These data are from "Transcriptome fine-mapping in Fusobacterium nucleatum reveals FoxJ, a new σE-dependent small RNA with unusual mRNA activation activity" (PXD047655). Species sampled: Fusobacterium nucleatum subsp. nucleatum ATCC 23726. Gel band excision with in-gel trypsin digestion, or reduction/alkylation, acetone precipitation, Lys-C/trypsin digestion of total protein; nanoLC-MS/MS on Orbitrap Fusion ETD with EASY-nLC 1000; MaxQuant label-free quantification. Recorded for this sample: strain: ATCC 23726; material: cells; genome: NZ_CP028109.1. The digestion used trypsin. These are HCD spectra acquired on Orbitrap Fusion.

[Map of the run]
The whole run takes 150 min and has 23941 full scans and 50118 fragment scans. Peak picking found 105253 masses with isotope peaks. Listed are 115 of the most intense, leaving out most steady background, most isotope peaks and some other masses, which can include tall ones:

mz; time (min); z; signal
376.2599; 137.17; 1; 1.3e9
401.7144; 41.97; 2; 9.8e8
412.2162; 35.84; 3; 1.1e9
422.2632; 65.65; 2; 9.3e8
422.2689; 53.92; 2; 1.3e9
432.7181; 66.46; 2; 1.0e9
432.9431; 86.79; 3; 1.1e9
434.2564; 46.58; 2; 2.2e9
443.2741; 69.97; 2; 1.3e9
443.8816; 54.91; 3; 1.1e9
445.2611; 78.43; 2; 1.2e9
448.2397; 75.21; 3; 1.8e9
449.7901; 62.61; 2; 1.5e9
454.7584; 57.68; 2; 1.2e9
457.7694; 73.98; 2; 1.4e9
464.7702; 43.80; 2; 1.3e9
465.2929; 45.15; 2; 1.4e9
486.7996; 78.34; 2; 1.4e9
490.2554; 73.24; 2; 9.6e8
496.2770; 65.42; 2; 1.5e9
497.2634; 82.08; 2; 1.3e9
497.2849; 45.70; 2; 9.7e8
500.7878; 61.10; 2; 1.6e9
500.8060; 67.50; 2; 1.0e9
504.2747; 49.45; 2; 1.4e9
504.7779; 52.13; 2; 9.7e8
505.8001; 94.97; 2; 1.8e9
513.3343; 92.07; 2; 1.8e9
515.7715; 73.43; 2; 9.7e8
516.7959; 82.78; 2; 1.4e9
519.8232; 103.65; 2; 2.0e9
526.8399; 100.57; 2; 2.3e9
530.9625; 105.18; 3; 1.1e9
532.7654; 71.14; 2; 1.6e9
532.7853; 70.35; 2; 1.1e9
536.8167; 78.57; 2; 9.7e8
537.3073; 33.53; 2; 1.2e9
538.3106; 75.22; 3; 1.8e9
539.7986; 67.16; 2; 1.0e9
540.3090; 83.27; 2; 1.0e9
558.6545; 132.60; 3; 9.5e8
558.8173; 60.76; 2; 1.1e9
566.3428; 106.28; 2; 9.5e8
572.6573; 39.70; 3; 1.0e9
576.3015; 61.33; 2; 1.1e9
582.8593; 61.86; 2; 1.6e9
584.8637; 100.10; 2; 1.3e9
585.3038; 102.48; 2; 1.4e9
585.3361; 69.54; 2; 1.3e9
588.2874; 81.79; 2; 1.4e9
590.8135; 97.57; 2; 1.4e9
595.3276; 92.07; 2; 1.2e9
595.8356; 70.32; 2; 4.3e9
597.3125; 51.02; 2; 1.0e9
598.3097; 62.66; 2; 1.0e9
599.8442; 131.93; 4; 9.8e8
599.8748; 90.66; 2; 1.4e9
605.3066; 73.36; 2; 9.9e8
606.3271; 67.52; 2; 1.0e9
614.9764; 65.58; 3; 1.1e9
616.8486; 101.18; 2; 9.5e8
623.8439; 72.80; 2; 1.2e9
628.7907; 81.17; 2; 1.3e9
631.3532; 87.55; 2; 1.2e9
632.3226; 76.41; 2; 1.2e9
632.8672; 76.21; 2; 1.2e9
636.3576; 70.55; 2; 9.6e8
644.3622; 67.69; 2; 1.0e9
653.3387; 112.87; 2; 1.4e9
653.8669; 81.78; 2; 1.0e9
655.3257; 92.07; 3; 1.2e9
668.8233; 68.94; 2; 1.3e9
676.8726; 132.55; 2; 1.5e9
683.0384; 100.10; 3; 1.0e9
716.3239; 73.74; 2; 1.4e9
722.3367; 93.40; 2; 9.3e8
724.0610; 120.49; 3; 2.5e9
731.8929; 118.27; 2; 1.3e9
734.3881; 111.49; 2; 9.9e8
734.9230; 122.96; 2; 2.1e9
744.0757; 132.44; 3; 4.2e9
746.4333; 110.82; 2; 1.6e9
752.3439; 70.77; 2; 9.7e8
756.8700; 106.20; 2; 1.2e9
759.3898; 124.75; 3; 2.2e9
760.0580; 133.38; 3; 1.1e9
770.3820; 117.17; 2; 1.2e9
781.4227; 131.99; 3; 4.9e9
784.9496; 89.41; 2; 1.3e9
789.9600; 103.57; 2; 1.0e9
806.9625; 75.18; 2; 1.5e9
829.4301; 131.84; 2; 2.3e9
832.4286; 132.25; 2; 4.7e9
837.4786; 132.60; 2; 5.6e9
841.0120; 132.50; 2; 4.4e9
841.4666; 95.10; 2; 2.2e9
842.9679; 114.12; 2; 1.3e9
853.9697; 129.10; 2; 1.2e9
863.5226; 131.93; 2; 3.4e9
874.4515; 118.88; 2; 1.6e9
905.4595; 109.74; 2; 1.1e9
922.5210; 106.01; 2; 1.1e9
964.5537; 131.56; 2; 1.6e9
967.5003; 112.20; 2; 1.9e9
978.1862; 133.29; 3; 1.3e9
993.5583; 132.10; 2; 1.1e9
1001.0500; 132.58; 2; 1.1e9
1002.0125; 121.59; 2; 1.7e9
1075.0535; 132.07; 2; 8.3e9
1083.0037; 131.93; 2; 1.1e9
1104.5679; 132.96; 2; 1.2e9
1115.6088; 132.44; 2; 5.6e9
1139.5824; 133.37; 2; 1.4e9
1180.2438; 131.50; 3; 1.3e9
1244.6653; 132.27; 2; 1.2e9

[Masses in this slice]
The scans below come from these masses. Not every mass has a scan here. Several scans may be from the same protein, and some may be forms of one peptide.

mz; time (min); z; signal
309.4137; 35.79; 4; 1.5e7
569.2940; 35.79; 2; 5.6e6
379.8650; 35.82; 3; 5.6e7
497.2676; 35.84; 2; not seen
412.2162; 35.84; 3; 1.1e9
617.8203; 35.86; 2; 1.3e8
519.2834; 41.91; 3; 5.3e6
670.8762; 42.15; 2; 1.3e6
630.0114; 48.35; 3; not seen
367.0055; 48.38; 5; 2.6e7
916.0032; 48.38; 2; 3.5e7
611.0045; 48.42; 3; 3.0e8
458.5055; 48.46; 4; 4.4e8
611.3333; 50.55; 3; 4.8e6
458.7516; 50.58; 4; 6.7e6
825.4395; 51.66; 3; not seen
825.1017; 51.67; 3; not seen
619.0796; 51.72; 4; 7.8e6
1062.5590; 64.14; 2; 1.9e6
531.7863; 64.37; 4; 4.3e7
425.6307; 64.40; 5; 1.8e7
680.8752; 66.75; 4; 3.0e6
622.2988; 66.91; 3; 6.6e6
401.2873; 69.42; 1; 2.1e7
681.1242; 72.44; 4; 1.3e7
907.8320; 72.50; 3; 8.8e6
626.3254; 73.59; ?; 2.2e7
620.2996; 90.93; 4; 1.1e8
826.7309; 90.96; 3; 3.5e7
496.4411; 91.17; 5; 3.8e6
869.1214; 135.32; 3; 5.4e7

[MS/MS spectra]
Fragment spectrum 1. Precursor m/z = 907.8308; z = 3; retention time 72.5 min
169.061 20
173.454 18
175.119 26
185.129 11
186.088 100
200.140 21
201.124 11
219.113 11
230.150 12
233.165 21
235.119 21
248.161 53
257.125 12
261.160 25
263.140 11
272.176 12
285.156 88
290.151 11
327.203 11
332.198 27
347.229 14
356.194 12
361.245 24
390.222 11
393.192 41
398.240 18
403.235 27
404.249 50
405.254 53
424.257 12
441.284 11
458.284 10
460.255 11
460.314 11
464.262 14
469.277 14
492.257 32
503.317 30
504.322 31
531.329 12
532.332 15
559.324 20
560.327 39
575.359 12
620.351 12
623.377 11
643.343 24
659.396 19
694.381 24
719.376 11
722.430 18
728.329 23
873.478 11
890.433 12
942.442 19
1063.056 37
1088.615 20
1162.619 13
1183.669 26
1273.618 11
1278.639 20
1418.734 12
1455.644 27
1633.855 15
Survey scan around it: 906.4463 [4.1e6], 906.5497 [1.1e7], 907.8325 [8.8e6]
Ions assigned: 248.16 y2 +TK; 361.25 y3 +L; 460.31 y4 +V; 623.38 y5 +Y; 1183.67 y10; 1633.86 y14; 1063.06 y19++; 1162.62 y21++ +AK; 186.09 b2 +GQ; 285.16 b3 +V; 398.24 b4 +L; 469.28 b5 +A; 1088.62 b11; 230.15 y2-H2O; 169.06 b2-NH3; 441.28 a5; 492.26 internal PGSIH
Likeliest peptide: GQVLAKPGSIHPHTN[Deamidated]FKGEVYVLTK
Chance of being right: 0.85

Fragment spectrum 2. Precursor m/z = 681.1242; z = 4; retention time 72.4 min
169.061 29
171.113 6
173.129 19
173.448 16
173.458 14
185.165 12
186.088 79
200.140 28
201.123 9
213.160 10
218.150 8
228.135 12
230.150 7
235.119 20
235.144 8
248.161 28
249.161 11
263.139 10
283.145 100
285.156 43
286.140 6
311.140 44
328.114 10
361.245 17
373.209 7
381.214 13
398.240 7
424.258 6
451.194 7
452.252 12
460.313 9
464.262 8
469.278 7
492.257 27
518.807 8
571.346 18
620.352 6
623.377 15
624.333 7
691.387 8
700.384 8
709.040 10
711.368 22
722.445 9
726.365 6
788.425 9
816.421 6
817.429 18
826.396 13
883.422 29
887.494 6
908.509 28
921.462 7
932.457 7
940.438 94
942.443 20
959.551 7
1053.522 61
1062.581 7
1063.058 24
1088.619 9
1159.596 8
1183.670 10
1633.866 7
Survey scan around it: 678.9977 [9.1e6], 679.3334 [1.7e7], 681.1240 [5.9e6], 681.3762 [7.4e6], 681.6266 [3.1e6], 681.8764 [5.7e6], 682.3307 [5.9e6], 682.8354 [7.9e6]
Same neutral mass as scan 1, in a different charge state and at about the same time. Recurring here: that scan's b11, y2, y3, y4, y5, y10, y14 and y19++.
Ions assigned: 248.16 y2 +TK; 361.25 y3 +L; 460.31 y4 +V; 623.38 y5 +Y; 722.45 y6 +V; 908.51 y8 +GE; 518.81 y9++ +K; 1183.67 y10 +F; 700.38 y12++ +TN[Deamidated]; 1633.87 y14 +PH; 817.43 y14++; 1063.06 y19++; 709.04 y19+++; 186.09 b2 +GQ; 285.16 b3 +V; 398.24 b4 +L; 469.28 b5 +A; 1088.62 b11; 624.33 b18+++; 230.15 y2-H2O; 169.06 b2-NH3; 381.21 b4-NH3; 452.25 b5-NH3; 286.14 internal GEV; 451.19 internal PHTN[Deamidated]; 492.26 internal PGSIH
Likeliest peptide: GQVLAKPGSIHPHTN[Deamidated]FKGEVYVLTK
Chance of being right: 0.95

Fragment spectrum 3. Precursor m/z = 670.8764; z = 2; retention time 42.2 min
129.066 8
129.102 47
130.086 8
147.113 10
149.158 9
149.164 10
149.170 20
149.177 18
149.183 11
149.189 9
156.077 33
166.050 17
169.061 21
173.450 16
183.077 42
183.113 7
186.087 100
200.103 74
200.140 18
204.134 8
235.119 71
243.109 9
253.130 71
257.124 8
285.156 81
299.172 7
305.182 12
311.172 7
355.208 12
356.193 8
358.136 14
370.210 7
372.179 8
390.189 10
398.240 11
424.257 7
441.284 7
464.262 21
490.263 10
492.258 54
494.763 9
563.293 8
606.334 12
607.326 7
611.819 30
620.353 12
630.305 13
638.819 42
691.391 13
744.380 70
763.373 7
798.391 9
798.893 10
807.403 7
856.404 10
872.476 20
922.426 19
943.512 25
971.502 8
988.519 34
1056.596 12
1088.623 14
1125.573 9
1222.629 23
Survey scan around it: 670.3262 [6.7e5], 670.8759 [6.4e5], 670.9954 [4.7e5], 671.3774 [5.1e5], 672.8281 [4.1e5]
Compared with scan 2, the neutral mass is about 1380.73 Da lighter. The peaks in common include scan 2's b2, b3, b4 and b11. Shifted by that mass: that scan's y14 to 253.13 (y2 here).
Ions assigned: 156.08 y1 +H; 253.13 y2 +P; 390.19 y3 +H; 744.38 y7; 872.48 y8 +K; 943.51 y9 +A; 1056.60 y10 +L; 186.09 b2 +GQ; 285.16 b3 +V; 398.24 b4 +L; 1088.62 b11; 235.12 y2-H2O; 372.18 y3-H2O; 169.06 b2-NH3; 370.21 internal KPGS; 492.26 internal PGSIH
Likeliest peptide: GQVLAKPGSIHPH
Chance of being right: 0.99

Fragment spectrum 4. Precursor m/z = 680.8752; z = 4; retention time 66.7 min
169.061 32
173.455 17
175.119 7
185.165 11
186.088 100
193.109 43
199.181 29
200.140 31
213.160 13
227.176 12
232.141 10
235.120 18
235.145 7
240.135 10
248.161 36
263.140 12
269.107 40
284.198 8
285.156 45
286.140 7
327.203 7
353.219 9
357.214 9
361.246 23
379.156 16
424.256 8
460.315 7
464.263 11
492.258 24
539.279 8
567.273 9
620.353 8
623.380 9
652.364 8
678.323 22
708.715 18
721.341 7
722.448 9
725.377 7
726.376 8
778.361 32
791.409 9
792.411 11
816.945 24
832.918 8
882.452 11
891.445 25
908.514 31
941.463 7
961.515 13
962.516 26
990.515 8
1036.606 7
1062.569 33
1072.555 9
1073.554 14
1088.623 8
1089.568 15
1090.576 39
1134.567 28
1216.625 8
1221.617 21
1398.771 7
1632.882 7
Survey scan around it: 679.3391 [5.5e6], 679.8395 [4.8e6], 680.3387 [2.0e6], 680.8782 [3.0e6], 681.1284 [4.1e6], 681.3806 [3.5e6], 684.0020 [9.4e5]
Against scan 2, this peptide measures about 1.00 Da lighter. Shared peaks include that scan's b3, b11, y2, y3, y4, y5, y6 and y8. Moved by the same mass, divided by the ion's charge: that scan's y14 to 1632.88, y14++ to 816.95, y19++ to 1062.57, y19+++ to 708.72.
Ions assigned: 248.16 y2 +TK; 361.25 y3 +L; 460.32 y4 +V; 623.38 y5 +Y; 722.45 y6 +V; 908.51 y8 +GE; 1036.61 y9 +K; 1398.77 y12 +TNF; 1632.88 y14 +PH; 816.95 y14++; 1062.57 y19++; 708.72 y19+++; 186.09 b2 +GQ; 285.16 b3 +V; 1088.62 b11; 169.06 b2-NH3; 284.20 internal VLA; 286.14 internal GEV; 492.26 internal PGSIH; 725.38 internal PHTNFK
Likeliest peptide: GQVLAKPGSIHPHTNFKGEVYVLTK
Chance of being right: 0.99
Looks chimeric with: HMQGLLPYGEGR/2 at m/z 679.34, with 175.12 y1; 232.14 y2; 269.11 b2; 567.27 b5; 678.32 y6; 791.41 y7; 961.52 y9; 1089.57 y10

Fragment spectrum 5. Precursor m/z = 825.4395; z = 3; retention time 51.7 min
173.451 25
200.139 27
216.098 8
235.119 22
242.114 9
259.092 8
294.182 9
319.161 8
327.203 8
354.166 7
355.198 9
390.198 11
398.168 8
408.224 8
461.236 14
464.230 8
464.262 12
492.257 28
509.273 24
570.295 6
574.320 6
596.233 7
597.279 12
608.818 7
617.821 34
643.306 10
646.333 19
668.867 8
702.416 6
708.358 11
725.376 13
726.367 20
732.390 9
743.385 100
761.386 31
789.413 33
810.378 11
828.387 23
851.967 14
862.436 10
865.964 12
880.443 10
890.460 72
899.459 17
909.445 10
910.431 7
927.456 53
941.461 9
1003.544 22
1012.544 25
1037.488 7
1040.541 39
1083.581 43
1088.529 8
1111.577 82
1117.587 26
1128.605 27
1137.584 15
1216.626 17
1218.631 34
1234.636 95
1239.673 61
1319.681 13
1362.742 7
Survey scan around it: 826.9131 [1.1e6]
Ions assigned: 294.18 y2 +FK; 408.22 y3 +N; 509.27 y4 +T; 646.33 y5 +H; 743.39 y6 +P; 880.44 y7 +H; 1137.58 y10 +GSI; 1234.64 y11 +P; 617.82 y11++; 1362.74 y12 +K; 259.09 b2 +EE; 643.31 b5 +VER; 828.39 b7 +GQ; 927.46 b8 +V; 464.23 b8++; 1040.54 b9 +L; 1111.58 b10 +A; 1239.67 b11 +K; 668.87 b12++ +P; 865.96 b16++; 725.38 y6-H2O; 862.44 y7-H2O; 1216.63 y11-H2O; 608.82 y11-H2O++; 810.38 b7-H2O; 909.45 b8-H2O; 910.43 b8-NH3; 899.46 a8; 1012.54 a9; 1083.58 a10; 200.14 internal AK; 216.10 internal TN; 235.12 internal HP; 242.11 internal PGS; 355.20 internal PGSI; 492.26 internal PGSIH; 597.28 internal PHTNF
Likeliest peptide: EEVERGQVLAKPGSIHPHTNFK picked at isotope +1
Chance of being right: 0.99

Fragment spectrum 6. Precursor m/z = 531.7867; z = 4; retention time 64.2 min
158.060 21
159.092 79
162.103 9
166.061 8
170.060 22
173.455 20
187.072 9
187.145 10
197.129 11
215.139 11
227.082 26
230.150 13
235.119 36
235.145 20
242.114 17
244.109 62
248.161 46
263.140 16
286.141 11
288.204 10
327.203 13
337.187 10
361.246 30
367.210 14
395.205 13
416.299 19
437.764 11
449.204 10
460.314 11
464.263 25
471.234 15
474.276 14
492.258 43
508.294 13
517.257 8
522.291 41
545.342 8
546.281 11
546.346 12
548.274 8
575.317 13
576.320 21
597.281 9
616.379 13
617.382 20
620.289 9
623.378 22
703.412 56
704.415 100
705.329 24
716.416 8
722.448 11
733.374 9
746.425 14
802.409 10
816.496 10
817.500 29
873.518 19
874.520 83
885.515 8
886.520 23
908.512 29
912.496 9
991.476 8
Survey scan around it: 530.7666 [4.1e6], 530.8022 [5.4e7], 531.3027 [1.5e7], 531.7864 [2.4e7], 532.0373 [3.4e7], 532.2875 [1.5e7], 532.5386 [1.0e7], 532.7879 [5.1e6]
Relative to scan 4, this peptide measures about 596.35 Da lighter. The peaks in common include that scan's y2, y3, y4, y5, y6 and y8. Shifted by that mass: that scan's b11 to 492.26 (b5 here).
Ions assigned: 248.16 y2 +TK; 361.25 y3 +L; 460.31 y4 +V; 623.38 y5 +Y; 722.45 y6 +V; 908.51 y8 +GE; 242.11 b3 +PGS; 492.26 b5 +IH; 471.23 b9++; 230.15 y2-H2O; 337.19 b4-H2O; 464.26 a5
Likeliest peptide: PGSIHPHTNFKGEVYVLTK
Chance of being right: 0.99

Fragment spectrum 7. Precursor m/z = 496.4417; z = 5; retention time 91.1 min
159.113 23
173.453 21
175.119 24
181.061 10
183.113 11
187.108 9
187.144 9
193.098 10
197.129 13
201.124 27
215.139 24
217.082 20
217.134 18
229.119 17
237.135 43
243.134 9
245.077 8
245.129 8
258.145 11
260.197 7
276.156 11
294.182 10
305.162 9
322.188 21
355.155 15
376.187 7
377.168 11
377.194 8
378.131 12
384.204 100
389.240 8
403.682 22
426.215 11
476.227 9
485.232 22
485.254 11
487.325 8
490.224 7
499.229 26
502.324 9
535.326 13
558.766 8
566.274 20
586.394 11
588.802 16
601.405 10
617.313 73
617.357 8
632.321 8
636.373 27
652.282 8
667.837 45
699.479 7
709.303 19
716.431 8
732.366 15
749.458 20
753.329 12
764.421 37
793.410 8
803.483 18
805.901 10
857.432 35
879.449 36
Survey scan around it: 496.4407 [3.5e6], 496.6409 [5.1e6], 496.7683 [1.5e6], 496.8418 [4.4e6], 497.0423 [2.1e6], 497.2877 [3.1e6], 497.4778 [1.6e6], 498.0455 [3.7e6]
Ions assigned: 175.12 y1 +R; 322.19 y2 +F; 485.25 y3 +Y; 632.32 y4 +F; 857.43 y6 +PQ; 588.80 y8++ +YR; 617.31 y9++ +G; 667.84 y10++ +T; 245.08 b2 +DE; 652.28 b6; 753.33 b7 +T; 377.17 b7++; 499.23 b9++ +PF; 305.16 y2-NH3; 732.37 y11-H2O++; 805.90 y12-H2O++; 490.22 b9-H2O++; 217.08 a2; 377.19 internal GYR
Likeliest peptide: DEGGRHTPFFTGYRPQFYFR
Chance of being right: 0.99

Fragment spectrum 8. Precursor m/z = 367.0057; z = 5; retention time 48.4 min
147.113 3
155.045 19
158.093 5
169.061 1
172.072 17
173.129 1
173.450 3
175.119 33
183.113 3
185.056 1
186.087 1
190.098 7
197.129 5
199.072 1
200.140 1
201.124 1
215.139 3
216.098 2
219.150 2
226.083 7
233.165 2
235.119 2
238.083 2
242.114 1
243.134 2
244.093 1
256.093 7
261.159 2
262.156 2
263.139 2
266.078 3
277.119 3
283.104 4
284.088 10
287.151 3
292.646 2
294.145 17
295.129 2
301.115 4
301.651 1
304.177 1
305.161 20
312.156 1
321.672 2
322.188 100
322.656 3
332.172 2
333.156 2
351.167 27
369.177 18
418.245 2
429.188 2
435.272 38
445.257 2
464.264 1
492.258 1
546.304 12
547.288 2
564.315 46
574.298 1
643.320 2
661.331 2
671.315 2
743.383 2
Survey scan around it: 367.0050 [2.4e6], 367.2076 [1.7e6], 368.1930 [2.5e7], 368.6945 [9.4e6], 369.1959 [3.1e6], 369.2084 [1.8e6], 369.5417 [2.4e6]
Ions assigned: 147.11 y1 +K; 743.38 y6; 186.09 b2 +GQ; 169.06 b2-NH3; 158.09 a2
Likeliest peptide: GQVLAKPGSIHPHTNFK
Chance of being right: 0.60

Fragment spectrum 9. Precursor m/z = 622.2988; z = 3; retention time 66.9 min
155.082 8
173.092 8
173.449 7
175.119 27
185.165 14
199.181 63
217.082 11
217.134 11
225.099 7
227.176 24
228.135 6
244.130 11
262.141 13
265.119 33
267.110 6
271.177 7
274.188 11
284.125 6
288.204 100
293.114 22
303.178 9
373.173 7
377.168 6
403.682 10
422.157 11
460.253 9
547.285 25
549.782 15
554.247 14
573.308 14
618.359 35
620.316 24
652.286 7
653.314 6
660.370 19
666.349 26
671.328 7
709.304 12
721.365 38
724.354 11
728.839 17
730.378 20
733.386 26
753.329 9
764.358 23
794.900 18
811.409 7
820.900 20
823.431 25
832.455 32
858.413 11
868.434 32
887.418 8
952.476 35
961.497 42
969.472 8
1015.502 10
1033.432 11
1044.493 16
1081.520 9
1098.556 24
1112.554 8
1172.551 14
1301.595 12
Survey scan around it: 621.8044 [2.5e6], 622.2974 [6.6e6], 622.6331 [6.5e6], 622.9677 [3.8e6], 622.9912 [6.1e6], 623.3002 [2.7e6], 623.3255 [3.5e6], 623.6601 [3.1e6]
Against scan 7, the neutral mass is about 613.30 Da lighter. Recurring here: scan 7's b6, b7 and b7++. Shifted by that mass: scan 7's y6 to 244.13 (y2 here).
Ions assigned: 244.13 y2 +PQ; 620.32 y5 +GYR; 721.37 y6 +T; 868.43 y7 +F; 1015.50 y8 +F; 1112.55 y9 +P; 652.29 b6; 753.33 b7 +T; 377.17 b7++; 217.08 a2
Likeliest peptide: DEGGRHTPFFTGYRPQ
Chance of being right: 0.90

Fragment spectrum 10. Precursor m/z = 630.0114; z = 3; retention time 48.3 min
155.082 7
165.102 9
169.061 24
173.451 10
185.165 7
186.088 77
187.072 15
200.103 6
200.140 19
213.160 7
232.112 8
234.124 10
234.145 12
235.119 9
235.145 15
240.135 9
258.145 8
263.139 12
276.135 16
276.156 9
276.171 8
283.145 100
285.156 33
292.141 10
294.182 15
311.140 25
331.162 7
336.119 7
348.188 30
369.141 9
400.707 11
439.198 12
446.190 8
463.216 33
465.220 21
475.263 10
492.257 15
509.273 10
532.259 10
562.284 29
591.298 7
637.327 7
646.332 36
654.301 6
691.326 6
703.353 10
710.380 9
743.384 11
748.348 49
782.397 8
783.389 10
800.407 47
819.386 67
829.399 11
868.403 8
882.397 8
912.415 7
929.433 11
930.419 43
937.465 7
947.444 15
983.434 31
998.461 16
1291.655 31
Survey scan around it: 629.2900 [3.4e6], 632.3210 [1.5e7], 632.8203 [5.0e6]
Compared with scan 3, the neutral mass is about 547.27 Da heavier. Shared peaks include that scan's b2 and b3. Moved by the same mass: scan 3's y1 to 703.35 (y5 here), y2 to 800.41 (y6 here), y3 to 937.47 (y7 here), y7 to 1291.66 (y11 here).
Ions assigned: 294.18 y2 +FK; 509.27 y4 +TN; 703.35 y5 +H[Carbamidomethyl]; 800.41 y6 +P; 400.71 y6++; 937.47 y7 +H; 1291.66 y11; 646.33 y11++; 710.38 y12++ +K; 186.09 b2 +GQ; 285.16 b3 +V; 276.17 y2-H2O; 782.40 y6-H2O; 637.33 y11-H2O++; 169.06 b2-NH3; 240.14 internal GSI-H2O; 258.15 internal GSI; 492.26 internal PGSIH; 654.30 internal PH[Carbamidomethyl]TNF
Likeliest peptide: GQVLAKPGSIHPH[Carbamidomethyl]TNFK
Chance of being right: 0.90

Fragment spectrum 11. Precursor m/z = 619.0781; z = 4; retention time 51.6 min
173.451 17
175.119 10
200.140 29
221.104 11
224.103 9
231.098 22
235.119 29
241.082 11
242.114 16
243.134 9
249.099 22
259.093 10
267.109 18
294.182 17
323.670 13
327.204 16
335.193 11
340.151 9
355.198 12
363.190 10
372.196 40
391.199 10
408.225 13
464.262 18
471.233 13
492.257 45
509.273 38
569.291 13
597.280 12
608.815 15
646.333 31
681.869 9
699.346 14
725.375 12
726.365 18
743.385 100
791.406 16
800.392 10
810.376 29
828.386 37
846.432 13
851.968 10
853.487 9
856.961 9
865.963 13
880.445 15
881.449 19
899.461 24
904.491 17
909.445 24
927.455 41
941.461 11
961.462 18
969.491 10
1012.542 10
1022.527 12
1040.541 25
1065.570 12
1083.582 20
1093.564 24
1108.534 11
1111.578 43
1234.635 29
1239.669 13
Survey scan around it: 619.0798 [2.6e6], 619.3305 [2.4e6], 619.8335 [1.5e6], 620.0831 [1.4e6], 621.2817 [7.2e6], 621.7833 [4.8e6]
Ions assigned: 294.18 y2 +FK; 408.23 y3 +N; 509.27 y4 +T; 646.33 y5 +H; 323.67 y5++; 743.39 y6 +P; 372.20 y6++; 880.45 y7 +H; 569.29 y10++ +GSI; 1234.64 y11 +P; 681.87 y12++ +K; 259.09 b2 +EE; 828.39 b7; 927.46 b8 +V; 1040.54 b9 +L; 1111.58 b10 +A; 1239.67 b11 +K; 865.96 b16++; 391.20 y3-NH3; 725.38 y6-H2O; 726.37 y6-NH3; 363.19 y6-H2O++; 608.82 y11-H2O++; 241.08 b2-H2O; 340.15 b3-H2O; 810.38 b7-H2O; 909.45 b8-H2O; 1022.53 b9-H2O; 1093.56 b10-H2O; 856.96 b16-H2O++; 231.10 a2; 800.39 a7; 899.46 a8; 1012.54 a9; 1083.58 a10; 200.14 internal AK; 224.10 internal PGS-H2O; 235.12 internal HP; 242.11 internal PGS; 355.20 internal PGSI; 471.23 internal ERGQ; 492.26 internal PGSIH; 597.28 internal PHTNF
Likeliest peptide: EEVERGQVLAKPGSIHPHTNFK
Chance of being right: 0.99

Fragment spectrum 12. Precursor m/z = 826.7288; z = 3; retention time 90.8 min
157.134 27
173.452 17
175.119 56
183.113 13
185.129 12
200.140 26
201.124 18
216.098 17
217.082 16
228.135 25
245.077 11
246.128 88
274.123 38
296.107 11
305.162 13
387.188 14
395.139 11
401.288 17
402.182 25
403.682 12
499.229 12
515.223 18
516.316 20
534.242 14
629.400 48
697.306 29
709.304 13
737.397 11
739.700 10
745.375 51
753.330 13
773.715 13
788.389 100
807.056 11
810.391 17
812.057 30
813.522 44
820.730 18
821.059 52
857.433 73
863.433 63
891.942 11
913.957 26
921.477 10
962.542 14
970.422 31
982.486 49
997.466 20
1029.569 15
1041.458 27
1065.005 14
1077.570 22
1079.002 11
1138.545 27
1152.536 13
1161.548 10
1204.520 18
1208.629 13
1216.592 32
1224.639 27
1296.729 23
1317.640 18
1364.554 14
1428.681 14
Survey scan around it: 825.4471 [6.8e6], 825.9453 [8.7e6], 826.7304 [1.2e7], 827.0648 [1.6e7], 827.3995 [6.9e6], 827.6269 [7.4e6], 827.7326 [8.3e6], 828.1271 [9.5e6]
Same neutral mass as scan 7, in a different charge state and at about the same time. Recurring here: that scan's b2, b7, b9++, y1 and y6.
Ions assigned: 175.12 y1 +R; 857.43 y6; 863.43 y13++; 913.96 y14++ +T; 982.49 y15++ +H; 745.38 y18+++ +GGR; 788.39 y19+++ +E; 245.08 b2 +DE; 515.22 b5 +GGR; 753.33 b7 +HT; 499.23 b9++ +PF; 1079.00 b18++; 1152.54 b19++ +F; 305.16 y2-NH3; 1216.59 y9-NH3; 1317.64 y10-NH3; 217.08 a2; 820.73 parent-H2O+++; 821.06 parent-NH3+++
Likeliest peptide: DEGGRHTPFFTGYRPQFYFR
Chance of being right: 0.90

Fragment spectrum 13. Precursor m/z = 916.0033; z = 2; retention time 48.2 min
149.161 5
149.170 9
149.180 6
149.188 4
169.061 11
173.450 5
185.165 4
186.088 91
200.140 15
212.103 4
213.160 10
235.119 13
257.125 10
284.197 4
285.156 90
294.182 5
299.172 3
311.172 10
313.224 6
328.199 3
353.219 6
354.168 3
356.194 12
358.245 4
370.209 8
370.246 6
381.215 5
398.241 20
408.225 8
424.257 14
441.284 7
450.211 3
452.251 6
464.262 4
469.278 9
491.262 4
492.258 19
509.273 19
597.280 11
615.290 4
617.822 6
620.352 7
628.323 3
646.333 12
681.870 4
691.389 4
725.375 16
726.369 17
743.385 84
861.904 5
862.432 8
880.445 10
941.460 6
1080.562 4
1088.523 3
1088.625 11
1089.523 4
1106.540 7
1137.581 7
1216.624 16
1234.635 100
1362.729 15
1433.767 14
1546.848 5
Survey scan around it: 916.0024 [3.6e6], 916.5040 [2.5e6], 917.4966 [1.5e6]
Against scan 10, the neutral mass is about 57.02 Da lighter. Recurring here: that scan's b2, b3, y2 and y4. Moved by the same mass, divided by the ion's charge: scan 10's y5 to 646.33, y6 to 743.39, y7 to 880.45, y11 to 1234.64, y11++ to 617.82.
Ions assigned: 294.18 y2 +FK; 408.23 y3 +N; 509.27 y4 +T; 646.33 y5 +H; 743.39 y6 +P; 880.45 y7 +H; 1080.56 y9 +SI; 1137.58 y10 +G; 1234.64 y11 +P; 617.82 y11++; 1362.73 y12 +K; 681.87 y12++; 1433.77 y13 +A; 1546.85 y14 +L; 186.09 b2 +GQ; 285.16 b3 +V; 398.24 b4 +L; 469.28 b5 +A; 1088.63 b11; 491.26 y4-H2O; 628.32 y5-H2O; 725.38 y6-H2O; 862.43 y7-H2O; 1216.62 y11-H2O; 169.06 b2-NH3; 381.22 b4-NH3; 452.25 b5-NH3; 370.25 a4; 441.28 a5; 185.17 internal VL-CO; 200.14 internal AK; 213.16 internal VL; 235.12 internal HP; 284.20 internal VLA; 313.22 internal LAK; 370.21 internal KPGS; 450.21 internal PHTN; 492.26 internal PGSIH; 597.28 internal PHTNF
Likeliest peptide: GQVLAKPGSIHPHTNFK
Chance of being right: 0.99

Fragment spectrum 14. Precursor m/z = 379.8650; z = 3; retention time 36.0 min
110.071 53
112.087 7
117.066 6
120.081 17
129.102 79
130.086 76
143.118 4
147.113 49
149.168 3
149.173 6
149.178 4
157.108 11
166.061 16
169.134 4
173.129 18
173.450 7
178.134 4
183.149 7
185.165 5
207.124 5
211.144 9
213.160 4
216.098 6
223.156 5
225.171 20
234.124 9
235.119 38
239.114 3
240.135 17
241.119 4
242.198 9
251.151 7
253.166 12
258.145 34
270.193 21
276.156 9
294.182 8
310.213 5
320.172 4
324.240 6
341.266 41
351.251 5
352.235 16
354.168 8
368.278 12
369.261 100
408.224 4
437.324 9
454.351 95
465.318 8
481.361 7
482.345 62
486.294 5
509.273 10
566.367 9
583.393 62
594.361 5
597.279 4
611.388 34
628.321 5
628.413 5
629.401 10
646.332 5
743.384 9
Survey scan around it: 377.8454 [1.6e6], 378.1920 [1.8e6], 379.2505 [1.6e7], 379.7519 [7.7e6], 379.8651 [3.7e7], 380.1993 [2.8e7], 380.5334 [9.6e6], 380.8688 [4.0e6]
Against scan 13, the neutral mass is about 693.42 Da lighter. Recurring here: scan 13's y2, y3, y4, y5 and y6.
Ions assigned: 147.11 y1 +K; 294.18 y2 +F; 408.22 y3 +N; 509.27 y4 +T; 646.33 y5 +H; 743.38 y6 +P; 258.15 b3 +GSI; 129.10 y1-H2O; 130.09 y1-NH3; 628.32 y5-H2O; 240.14 b3-H2O; 117.07 a2; 597.28 internal PHTNF; 110.07 immonium H; 120.08 immonium F
Likeliest peptide: GSIHPHTNFK
Chance of being right: 0.99

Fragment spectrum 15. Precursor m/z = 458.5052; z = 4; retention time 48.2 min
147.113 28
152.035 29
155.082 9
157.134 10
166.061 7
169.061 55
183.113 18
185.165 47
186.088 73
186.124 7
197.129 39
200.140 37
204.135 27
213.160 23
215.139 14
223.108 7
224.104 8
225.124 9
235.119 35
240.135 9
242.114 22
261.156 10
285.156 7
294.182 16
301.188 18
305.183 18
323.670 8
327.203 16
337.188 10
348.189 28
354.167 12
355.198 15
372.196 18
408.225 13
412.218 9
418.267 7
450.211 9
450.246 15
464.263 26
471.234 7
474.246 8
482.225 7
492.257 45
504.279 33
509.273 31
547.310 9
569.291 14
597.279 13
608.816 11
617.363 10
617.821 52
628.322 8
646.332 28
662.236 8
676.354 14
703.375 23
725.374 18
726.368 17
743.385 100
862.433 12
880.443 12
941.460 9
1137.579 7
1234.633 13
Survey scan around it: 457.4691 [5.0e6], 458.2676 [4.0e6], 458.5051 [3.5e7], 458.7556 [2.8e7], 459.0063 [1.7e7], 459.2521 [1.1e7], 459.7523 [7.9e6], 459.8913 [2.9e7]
The same neutral mass as scan 13, in a different charge state and at about the same time. Recurring here: scan 13's y3, y4, y5, y6, y7, y10, y11 and y11++.
Ions assigned: 147.11 y1 +K; 294.18 y2 +F; 408.23 y3 +N; 509.27 y4 +T; 646.33 y5 +H; 323.67 y5++; 743.39 y6 +P; 372.20 y6++; 880.44 y7 +H; 1137.58 y10 +GSI; 569.29 y10++; 1234.63 y11 +P; 617.82 y11++; 412.22 y11+++; 186.09 b2 +GQ; 285.16 b3 +V; 628.32 y5-H2O; 725.37 y6-H2O; 862.43 y7-H2O; 608.82 y11-H2O++; 169.06 b2-NH3; 155.08 internal PG; 185.17 internal VL-CO; 200.14 internal AK; 213.16 internal VL; 224.10 internal PGS-H2O; 235.12 internal HP; 242.11 internal PGS; 355.20 internal PGSI; 450.21 internal PHTN; 492.26 internal PGSIH; 597.28 internal PHTNF
Likeliest peptide: GQVLAKPGSIHPHTNFK
Chance of being right: 0.99

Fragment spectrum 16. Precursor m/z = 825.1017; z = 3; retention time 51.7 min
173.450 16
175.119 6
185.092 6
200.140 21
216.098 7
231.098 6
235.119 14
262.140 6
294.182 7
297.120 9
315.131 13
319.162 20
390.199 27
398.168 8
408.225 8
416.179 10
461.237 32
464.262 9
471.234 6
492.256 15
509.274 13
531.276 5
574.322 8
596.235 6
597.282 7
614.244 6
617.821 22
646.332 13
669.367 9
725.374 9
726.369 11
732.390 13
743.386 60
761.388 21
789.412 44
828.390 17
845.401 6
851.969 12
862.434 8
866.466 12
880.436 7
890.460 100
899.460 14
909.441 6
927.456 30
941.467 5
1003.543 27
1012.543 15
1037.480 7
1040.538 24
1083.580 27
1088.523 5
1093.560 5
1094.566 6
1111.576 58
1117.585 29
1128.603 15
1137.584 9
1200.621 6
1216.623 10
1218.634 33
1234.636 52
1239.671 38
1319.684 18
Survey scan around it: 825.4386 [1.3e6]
The same neutral mass as scan 11, at another charge and at about the same time. Recurring here: that scan's b11, y2, y3, y4, y5, y6, y7 and y11.
Ions assigned: 294.18 y2 +FK; 408.23 y3 +N; 509.27 y4 +T; 646.33 y5 +H; 743.39 y6 +P; 880.44 y7 +H; 1137.58 y10 +GSI; 1234.64 y11 +P; 617.82 y11++; 828.39 b7; 927.46 b8 +V; 1040.54 b9 +L; 1111.58 b10 +A; 1239.67 b11 +K; 725.37 y6-H2O; 862.43 y7-H2O; 1216.62 y11-H2O; 909.44 b8-H2O; 1093.56 b10-H2O; 231.10 a2; 899.46 a8; 1012.54 a9; 1083.58 a10; 200.14 internal AK; 216.10 internal TN; 235.12 internal HP; 471.23 internal ERGQ; 492.26 internal PGSIH; 597.28 internal PHTNF; 1094.57 b10-H2O M+1
Likeliest peptide: EEVERGQVLAKPGSIHPHTNFK
Chance of being right: 0.99

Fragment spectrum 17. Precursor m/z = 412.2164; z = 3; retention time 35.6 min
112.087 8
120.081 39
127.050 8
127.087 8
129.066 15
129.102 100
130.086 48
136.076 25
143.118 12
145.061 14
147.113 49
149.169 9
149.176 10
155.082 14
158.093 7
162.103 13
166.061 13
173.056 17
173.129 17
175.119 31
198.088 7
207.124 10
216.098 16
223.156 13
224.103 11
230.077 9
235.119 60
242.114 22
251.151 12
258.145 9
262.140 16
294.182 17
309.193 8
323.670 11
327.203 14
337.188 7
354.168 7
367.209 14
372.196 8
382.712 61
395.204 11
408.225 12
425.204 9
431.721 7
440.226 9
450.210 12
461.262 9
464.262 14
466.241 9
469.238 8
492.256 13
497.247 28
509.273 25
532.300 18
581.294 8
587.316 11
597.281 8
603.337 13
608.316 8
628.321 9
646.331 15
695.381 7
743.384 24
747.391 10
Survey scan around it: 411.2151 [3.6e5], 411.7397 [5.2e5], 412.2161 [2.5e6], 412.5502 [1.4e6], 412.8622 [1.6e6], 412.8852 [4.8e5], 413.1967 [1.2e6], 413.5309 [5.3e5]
Against scan 14, this peptide measures about 97.05 Da heavier. The two peak together, so the shorter may have broken off the longer in the ion source. Shared peaks include scan 14's y1, y2, y3, y4, y5 and y6.
Ions assigned: 147.11 y1 +K; 294.18 y2 +F; 408.23 y3 +N; 509.27 y4 +T; 646.33 y5 +H; 323.67 y5++; 743.38 y6 +P; 372.20 y6++; 155.08 b2 +PG; 242.11 b3 +S; 492.26 b5 +IH; 129.10 y1-H2O; 130.09 y1-NH3; 628.32 y5-H2O; 431.72 y7-H2O++; 224.10 b3-H2O; 337.19 b4-H2O; 127.09 a2; 464.26 a5; 258.15 internal GSI; 395.20 internal GSIH; 450.21 internal PHTN; 597.28 internal PHTNF; 120.08 immonium F
Likeliest peptide: PGSIHPHTNFK
Chance of being right: 0.99

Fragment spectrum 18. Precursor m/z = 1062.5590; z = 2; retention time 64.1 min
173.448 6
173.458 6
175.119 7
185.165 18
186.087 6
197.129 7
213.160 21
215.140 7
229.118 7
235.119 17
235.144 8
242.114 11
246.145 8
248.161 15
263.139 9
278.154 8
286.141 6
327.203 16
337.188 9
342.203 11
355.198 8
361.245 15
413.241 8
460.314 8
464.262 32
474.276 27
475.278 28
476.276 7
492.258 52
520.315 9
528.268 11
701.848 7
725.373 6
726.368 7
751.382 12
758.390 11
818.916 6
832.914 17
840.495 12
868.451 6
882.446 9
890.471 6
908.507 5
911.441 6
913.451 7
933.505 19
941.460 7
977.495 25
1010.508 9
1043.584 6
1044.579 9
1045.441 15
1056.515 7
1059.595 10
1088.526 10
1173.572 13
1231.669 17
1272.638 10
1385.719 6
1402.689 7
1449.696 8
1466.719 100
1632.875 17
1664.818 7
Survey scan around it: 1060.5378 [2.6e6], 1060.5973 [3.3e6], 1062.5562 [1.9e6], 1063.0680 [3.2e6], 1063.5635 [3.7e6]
Same neutral mass as scan 6, in a different charge state and at about the same time. The peaks in common include scan 6's b3, b5, y2, y3, y4 and y8.
Ions assigned: 248.16 y2 +TK; 361.25 y3 +L; 460.31 y4 +V; 908.51 y8; 1632.88 y14; 242.11 b3 +PGS; 355.20 b4 +I; 492.26 b5 +H; 726.37 b7 +PH; 941.46 b9 +TN; 1088.53 b10 +F; 1402.69 b13 +KGE; 701.85 b13++; 751.38 b14++ +V; 1664.82 b15 +Y; 832.91 b15++; 882.45 b16++ +V; 933.51 y16-NH3++; 337.19 b4-H2O; 327.20 a4; 464.26 a5; 286.14 internal GEV; 725.37 internal PHTNFK
Likeliest peptide: PGSIHPHTNFKGEVYVLTK
Chance of being right: 0.90

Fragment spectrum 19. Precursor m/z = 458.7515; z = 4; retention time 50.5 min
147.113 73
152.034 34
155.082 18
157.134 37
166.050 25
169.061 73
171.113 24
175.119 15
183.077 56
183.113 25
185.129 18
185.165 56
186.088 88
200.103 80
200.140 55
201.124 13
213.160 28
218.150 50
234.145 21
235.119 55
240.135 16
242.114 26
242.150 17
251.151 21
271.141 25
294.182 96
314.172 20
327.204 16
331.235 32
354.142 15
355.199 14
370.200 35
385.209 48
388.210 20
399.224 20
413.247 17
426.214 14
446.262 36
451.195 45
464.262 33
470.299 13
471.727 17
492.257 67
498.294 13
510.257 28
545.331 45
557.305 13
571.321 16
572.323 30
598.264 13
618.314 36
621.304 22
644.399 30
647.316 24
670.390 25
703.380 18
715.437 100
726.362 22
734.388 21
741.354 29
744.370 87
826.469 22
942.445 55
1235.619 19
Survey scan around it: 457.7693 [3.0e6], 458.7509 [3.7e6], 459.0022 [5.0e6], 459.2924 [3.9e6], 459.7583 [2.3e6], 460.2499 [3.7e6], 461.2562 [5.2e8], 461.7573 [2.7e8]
Against scan 13, the neutral mass is about 0.98 Da heavier. Shared peaks include that scan's b2 and y2. Moved by the same mass, divided by the ion's charge: scan 13's y4 to 510.26, y5 to 647.32, y6 to 744.37, y11 to 1235.62, y11++ to 618.31.
Ions assigned: 147.11 y1 +K; 294.18 y2 +F; 510.26 y4 +TN[Deamidated]; 647.32 y5 +H; 744.37 y6 +P; 1235.62 y11; 618.31 y11++; 186.09 b2 +GQ; 726.36 y6-H2O; 169.06 b2-NH3; 242.11 internal PGS; 354.14 internal HTN[Deamidated]; 355.20 internal PGSI; 451.20 internal PHTN[Deamidated]; 492.26 internal PGSIH; 598.26 internal PHTN[Deamidated]F
Likeliest peptide: GQVLAKPGSIHPHTN[Deamidated]FK
Chance of being right: 0.90

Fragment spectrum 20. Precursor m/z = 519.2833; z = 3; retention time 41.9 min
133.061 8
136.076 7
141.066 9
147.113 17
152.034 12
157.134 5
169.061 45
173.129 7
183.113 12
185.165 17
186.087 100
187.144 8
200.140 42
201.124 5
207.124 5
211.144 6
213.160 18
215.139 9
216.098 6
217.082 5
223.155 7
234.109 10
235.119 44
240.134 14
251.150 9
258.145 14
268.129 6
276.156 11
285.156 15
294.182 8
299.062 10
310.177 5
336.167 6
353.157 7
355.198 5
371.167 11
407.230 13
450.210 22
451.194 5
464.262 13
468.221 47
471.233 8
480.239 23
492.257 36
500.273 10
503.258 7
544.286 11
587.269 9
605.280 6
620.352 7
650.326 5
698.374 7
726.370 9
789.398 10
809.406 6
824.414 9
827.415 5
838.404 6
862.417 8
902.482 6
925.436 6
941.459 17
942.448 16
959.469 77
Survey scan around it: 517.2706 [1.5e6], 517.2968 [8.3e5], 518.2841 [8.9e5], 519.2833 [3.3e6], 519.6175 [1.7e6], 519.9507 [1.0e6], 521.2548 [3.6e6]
Against scan 3, the neutral mass is about 215.09 Da heavier. The peaks in common include scan 3's b2 and b3. Moved by the same mass: scan 3's y1 to 371.17 (y3 here), y2 to 468.22 (y4 here), y3 to 605.28 (y5 here), y7 to 959.47 (y9 here).
Ions assigned: 133.06 y1 +N; 234.11 y2 +T; 371.17 y3 +H; 468.22 y4 +P; 605.28 y5 +H; 862.42 y8 +GSI; 959.47 y9 +P; 480.24 y9++; 544.29 y10++ +K; 500.27 y14+++; 186.09 b2 +GQ; 285.16 b3 +V; 216.10 y2-H2O; 217.08 y2-NH3; 353.16 y3-H2O; 450.21 y4-H2O; 451.19 y4-NH3; 587.27 y5-H2O; 941.46 y9-H2O; 942.45 y9-NH3; 471.23 y9-H2O++; 169.06 b2-NH3; 268.13 b3-NH3; 173.13 internal SI-CO; 183.11 internal SI-H2O; 185.17 internal VL-CO; 200.14 internal AK; 201.12 internal SI; 207.12 internal HP-CO; 213.16 internal VL; 223.16 internal IH-CO; 235.12 internal HP; 240.13 internal GSI-H2O; 251.15 internal IH; 258.15 internal GSI; 336.17 internal PHT; 355.20 internal PGSI; 492.26 internal PGSIH
Likeliest peptide: GQVLAKPGSIHPHTN
Chance of being right: 0.99

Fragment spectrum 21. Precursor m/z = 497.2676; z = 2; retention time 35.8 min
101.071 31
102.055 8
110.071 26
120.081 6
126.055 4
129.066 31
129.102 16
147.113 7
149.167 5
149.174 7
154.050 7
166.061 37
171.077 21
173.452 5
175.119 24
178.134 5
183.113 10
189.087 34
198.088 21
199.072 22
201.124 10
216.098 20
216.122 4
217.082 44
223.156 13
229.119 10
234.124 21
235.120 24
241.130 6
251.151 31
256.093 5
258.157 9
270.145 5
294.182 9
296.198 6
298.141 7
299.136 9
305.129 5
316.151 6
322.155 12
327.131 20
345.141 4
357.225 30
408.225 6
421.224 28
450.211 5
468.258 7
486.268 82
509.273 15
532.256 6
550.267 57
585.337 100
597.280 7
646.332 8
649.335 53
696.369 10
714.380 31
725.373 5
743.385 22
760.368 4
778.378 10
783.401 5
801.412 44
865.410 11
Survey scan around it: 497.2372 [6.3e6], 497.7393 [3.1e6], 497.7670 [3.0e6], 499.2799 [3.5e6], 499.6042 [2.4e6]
Against scan 14, this peptide measures about 144.05 Da lighter. The peaks in common include scan 14's y1, y2, y3, y4, y5 and y6.
Ions assigned: 147.11 y1 +K; 294.18 y2 +F; 408.23 y3 +N; 509.27 y4 +T; 646.33 y5 +H; 743.39 y6 +P; 251.15 b2 +IH; 129.10 y1-H2O; 725.37 y6-H2O; 223.16 a2; 110.07 immonium H; 120.08 immonium F
Likeliest peptide: IHPHTNFK
Chance of being right: 0.90

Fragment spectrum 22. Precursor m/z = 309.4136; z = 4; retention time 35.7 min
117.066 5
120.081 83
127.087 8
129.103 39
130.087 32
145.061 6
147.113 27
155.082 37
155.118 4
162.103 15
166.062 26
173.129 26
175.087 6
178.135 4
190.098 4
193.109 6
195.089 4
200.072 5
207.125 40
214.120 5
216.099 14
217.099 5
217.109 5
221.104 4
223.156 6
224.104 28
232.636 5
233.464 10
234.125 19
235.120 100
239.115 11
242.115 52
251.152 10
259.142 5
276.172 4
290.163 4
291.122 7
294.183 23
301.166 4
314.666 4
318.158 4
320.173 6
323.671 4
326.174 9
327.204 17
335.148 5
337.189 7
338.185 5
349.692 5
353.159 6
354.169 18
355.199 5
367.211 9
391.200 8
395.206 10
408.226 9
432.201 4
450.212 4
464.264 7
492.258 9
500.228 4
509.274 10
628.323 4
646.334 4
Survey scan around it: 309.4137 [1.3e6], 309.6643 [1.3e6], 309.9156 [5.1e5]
Same neutral mass as scan 17, in a different charge state and at about the same time. The peaks in common include scan 17's b3, b5, y1, y2, y3, y4, y5 and y5++.
Ions assigned: 147.11 y1 +K; 294.18 y2 +F; 408.23 y3 +N; 509.27 y4 +T; 646.33 y5 +H; 323.67 y5++; 155.08 b2 +PG; 242.12 b3 +S; 355.20 b4 +I; 492.26 b5 +H; 129.10 y1-H2O; 130.09 y1-NH3; 276.17 y2-H2O; 391.20 y3-NH3; 628.32 y5-H2O; 314.67 y5-H2O++; 224.10 b3-H2O; 337.19 b4-H2O; 127.09 a2; 214.12 a3; 327.20 a4; 464.26 a5; 117.07 internal GS-CO; 145.06 internal GS; 207.13 internal HP-CO; 216.10 internal TN; 221.10 internal HT-H2O; 223.16 internal IH-CO; 235.12 internal HP; 239.12 internal HT; 251.15 internal IH; 320.17 internal SIH-H2O; 335.15 internal HTN-H2O; 338.19 internal SIH; 353.16 internal HTN; 395.21 internal GSIH; 450.21 internal PHTN; 500.23 internal HTNF; 120.08 immonium F
Likeliest peptide: PGSIHPHTNFK
Chance of being right: 0.99

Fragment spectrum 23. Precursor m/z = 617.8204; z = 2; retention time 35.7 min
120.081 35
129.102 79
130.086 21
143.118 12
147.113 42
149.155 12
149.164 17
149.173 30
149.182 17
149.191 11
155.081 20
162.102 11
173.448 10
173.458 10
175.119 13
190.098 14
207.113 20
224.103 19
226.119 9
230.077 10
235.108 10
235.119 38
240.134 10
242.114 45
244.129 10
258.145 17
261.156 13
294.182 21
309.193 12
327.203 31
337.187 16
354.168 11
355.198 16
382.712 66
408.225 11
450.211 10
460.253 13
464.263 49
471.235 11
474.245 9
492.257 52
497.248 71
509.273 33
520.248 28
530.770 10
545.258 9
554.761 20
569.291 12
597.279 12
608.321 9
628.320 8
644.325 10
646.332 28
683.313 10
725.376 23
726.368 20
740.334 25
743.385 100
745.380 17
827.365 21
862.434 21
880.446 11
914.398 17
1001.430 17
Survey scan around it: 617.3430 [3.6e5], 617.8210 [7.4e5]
The same neutral mass as scan 22, in a different charge state and at about the same time. Shared peaks include scan 22's b3, b4, b5, y1, y2, y3, y4 and y5.
Ions assigned: 147.11 y1 +K; 294.18 y2 +F; 408.23 y3 +N; 509.27 y4 +T; 646.33 y5 +H; 743.39 y6 +P; 880.45 y7 +H; 569.29 y10++ +GSI; 155.08 b2 +PG; 242.11 b3 +S; 355.20 b4 +I; 492.26 b5 +H; 726.37 b7 +PH; 471.24 b9++ +TN; 129.10 y1-H2O; 130.09 y1-NH3; 628.32 y5-H2O; 725.38 y6-H2O; 862.43 y7-H2O; 224.10 b3-H2O; 337.19 b4-H2O; 474.25 b5-H2O; 327.20 a4; 464.26 a5; 235.12 internal HP; 240.13 internal GSI-H2O; 258.15 internal GSI; 450.21 internal PHTN; 597.28 internal PHTNF; 120.08 immonium F
Likeliest peptide: PGSIHPHTNFK
Chance of being right: 0.99

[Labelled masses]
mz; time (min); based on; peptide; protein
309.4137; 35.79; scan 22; PGSIHPHTNFK; tuf
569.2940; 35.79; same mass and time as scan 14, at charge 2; GSIHPHTNFK; tuf
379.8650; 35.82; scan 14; GSIHPHTNFK; tuf
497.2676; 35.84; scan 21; IHPHTNFK; tuf
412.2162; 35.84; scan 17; PGSIHPHTNFK; tuf
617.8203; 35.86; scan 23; PGSIHPHTNFK; tuf
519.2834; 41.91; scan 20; GQVLAKPGSIHPHTN; tuf
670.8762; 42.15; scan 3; GQVLAKPGSIHPH; tuf
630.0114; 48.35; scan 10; GQVLAKPGSIHPH[Carbamidomethyl]TNFK; tuf
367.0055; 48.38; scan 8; GQVLAKPGSIHPHTNFK (uncertain); tuf, if the peptide is right
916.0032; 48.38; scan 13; GQVLAKPGSIHPHTNFK; tuf
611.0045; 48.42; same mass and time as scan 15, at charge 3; GQVLAKPGSIHPHTNFK; tuf
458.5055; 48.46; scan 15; GQVLAKPGSIHPHTNFK; tuf
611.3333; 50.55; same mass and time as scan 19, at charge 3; GQVLAKPGSIHPHTN[Deamidated]FK; tuf
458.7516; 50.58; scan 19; GQVLAKPGSIHPHTN[Deamidated]FK; tuf
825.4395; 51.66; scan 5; EEVERGQVLAKPGSIHPHTNFK picked at isotope +1; tuf
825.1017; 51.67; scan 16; EEVERGQVLAKPGSIHPHTNFK; tuf
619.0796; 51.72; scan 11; EEVERGQVLAKPGSIHPHTNFK; tuf
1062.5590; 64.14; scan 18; PGSIHPHTNFKGEVYVLTK; tuf
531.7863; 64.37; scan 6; PGSIHPHTNFKGEVYVLTK; tuf
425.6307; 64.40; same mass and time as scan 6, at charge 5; PGSIHPHTNFKGEVYVLTK; tuf
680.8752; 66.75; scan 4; GQVLAKPGSIHPHTNFKGEVYVLTK; tuf
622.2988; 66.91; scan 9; DEGGRHTPFFTGYRPQ; tuf
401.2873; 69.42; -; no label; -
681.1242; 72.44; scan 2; GQVLAKPGSIHPHTN[Deamidated]FKGEVYVLTK; tuf
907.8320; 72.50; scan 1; GQVLAKPGSIHPHTN[Deamidated]FKGEVYVLTK; tuf
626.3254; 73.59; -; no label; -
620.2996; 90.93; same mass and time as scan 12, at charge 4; DEGGRHTPFFTGYRPQFYFR; tuf
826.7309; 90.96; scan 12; DEGGRHTPFFTGYRPQFYFR; tuf
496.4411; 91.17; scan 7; DEGGRHTPFFTGYRPQFYFR; tuf
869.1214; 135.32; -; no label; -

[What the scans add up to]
- Scans 1, 2, 3, 4, 5, 6, 7, 9, 10, 11, 12, 13, 14, 15, 16, 17, 18, 19, 20, 21, 22 and 23: 11 peptides of Elongation factor Tu (tuf, Q8R603). These scans cover residues 285-334 of its 394 residues. Scan 8 may belong here too.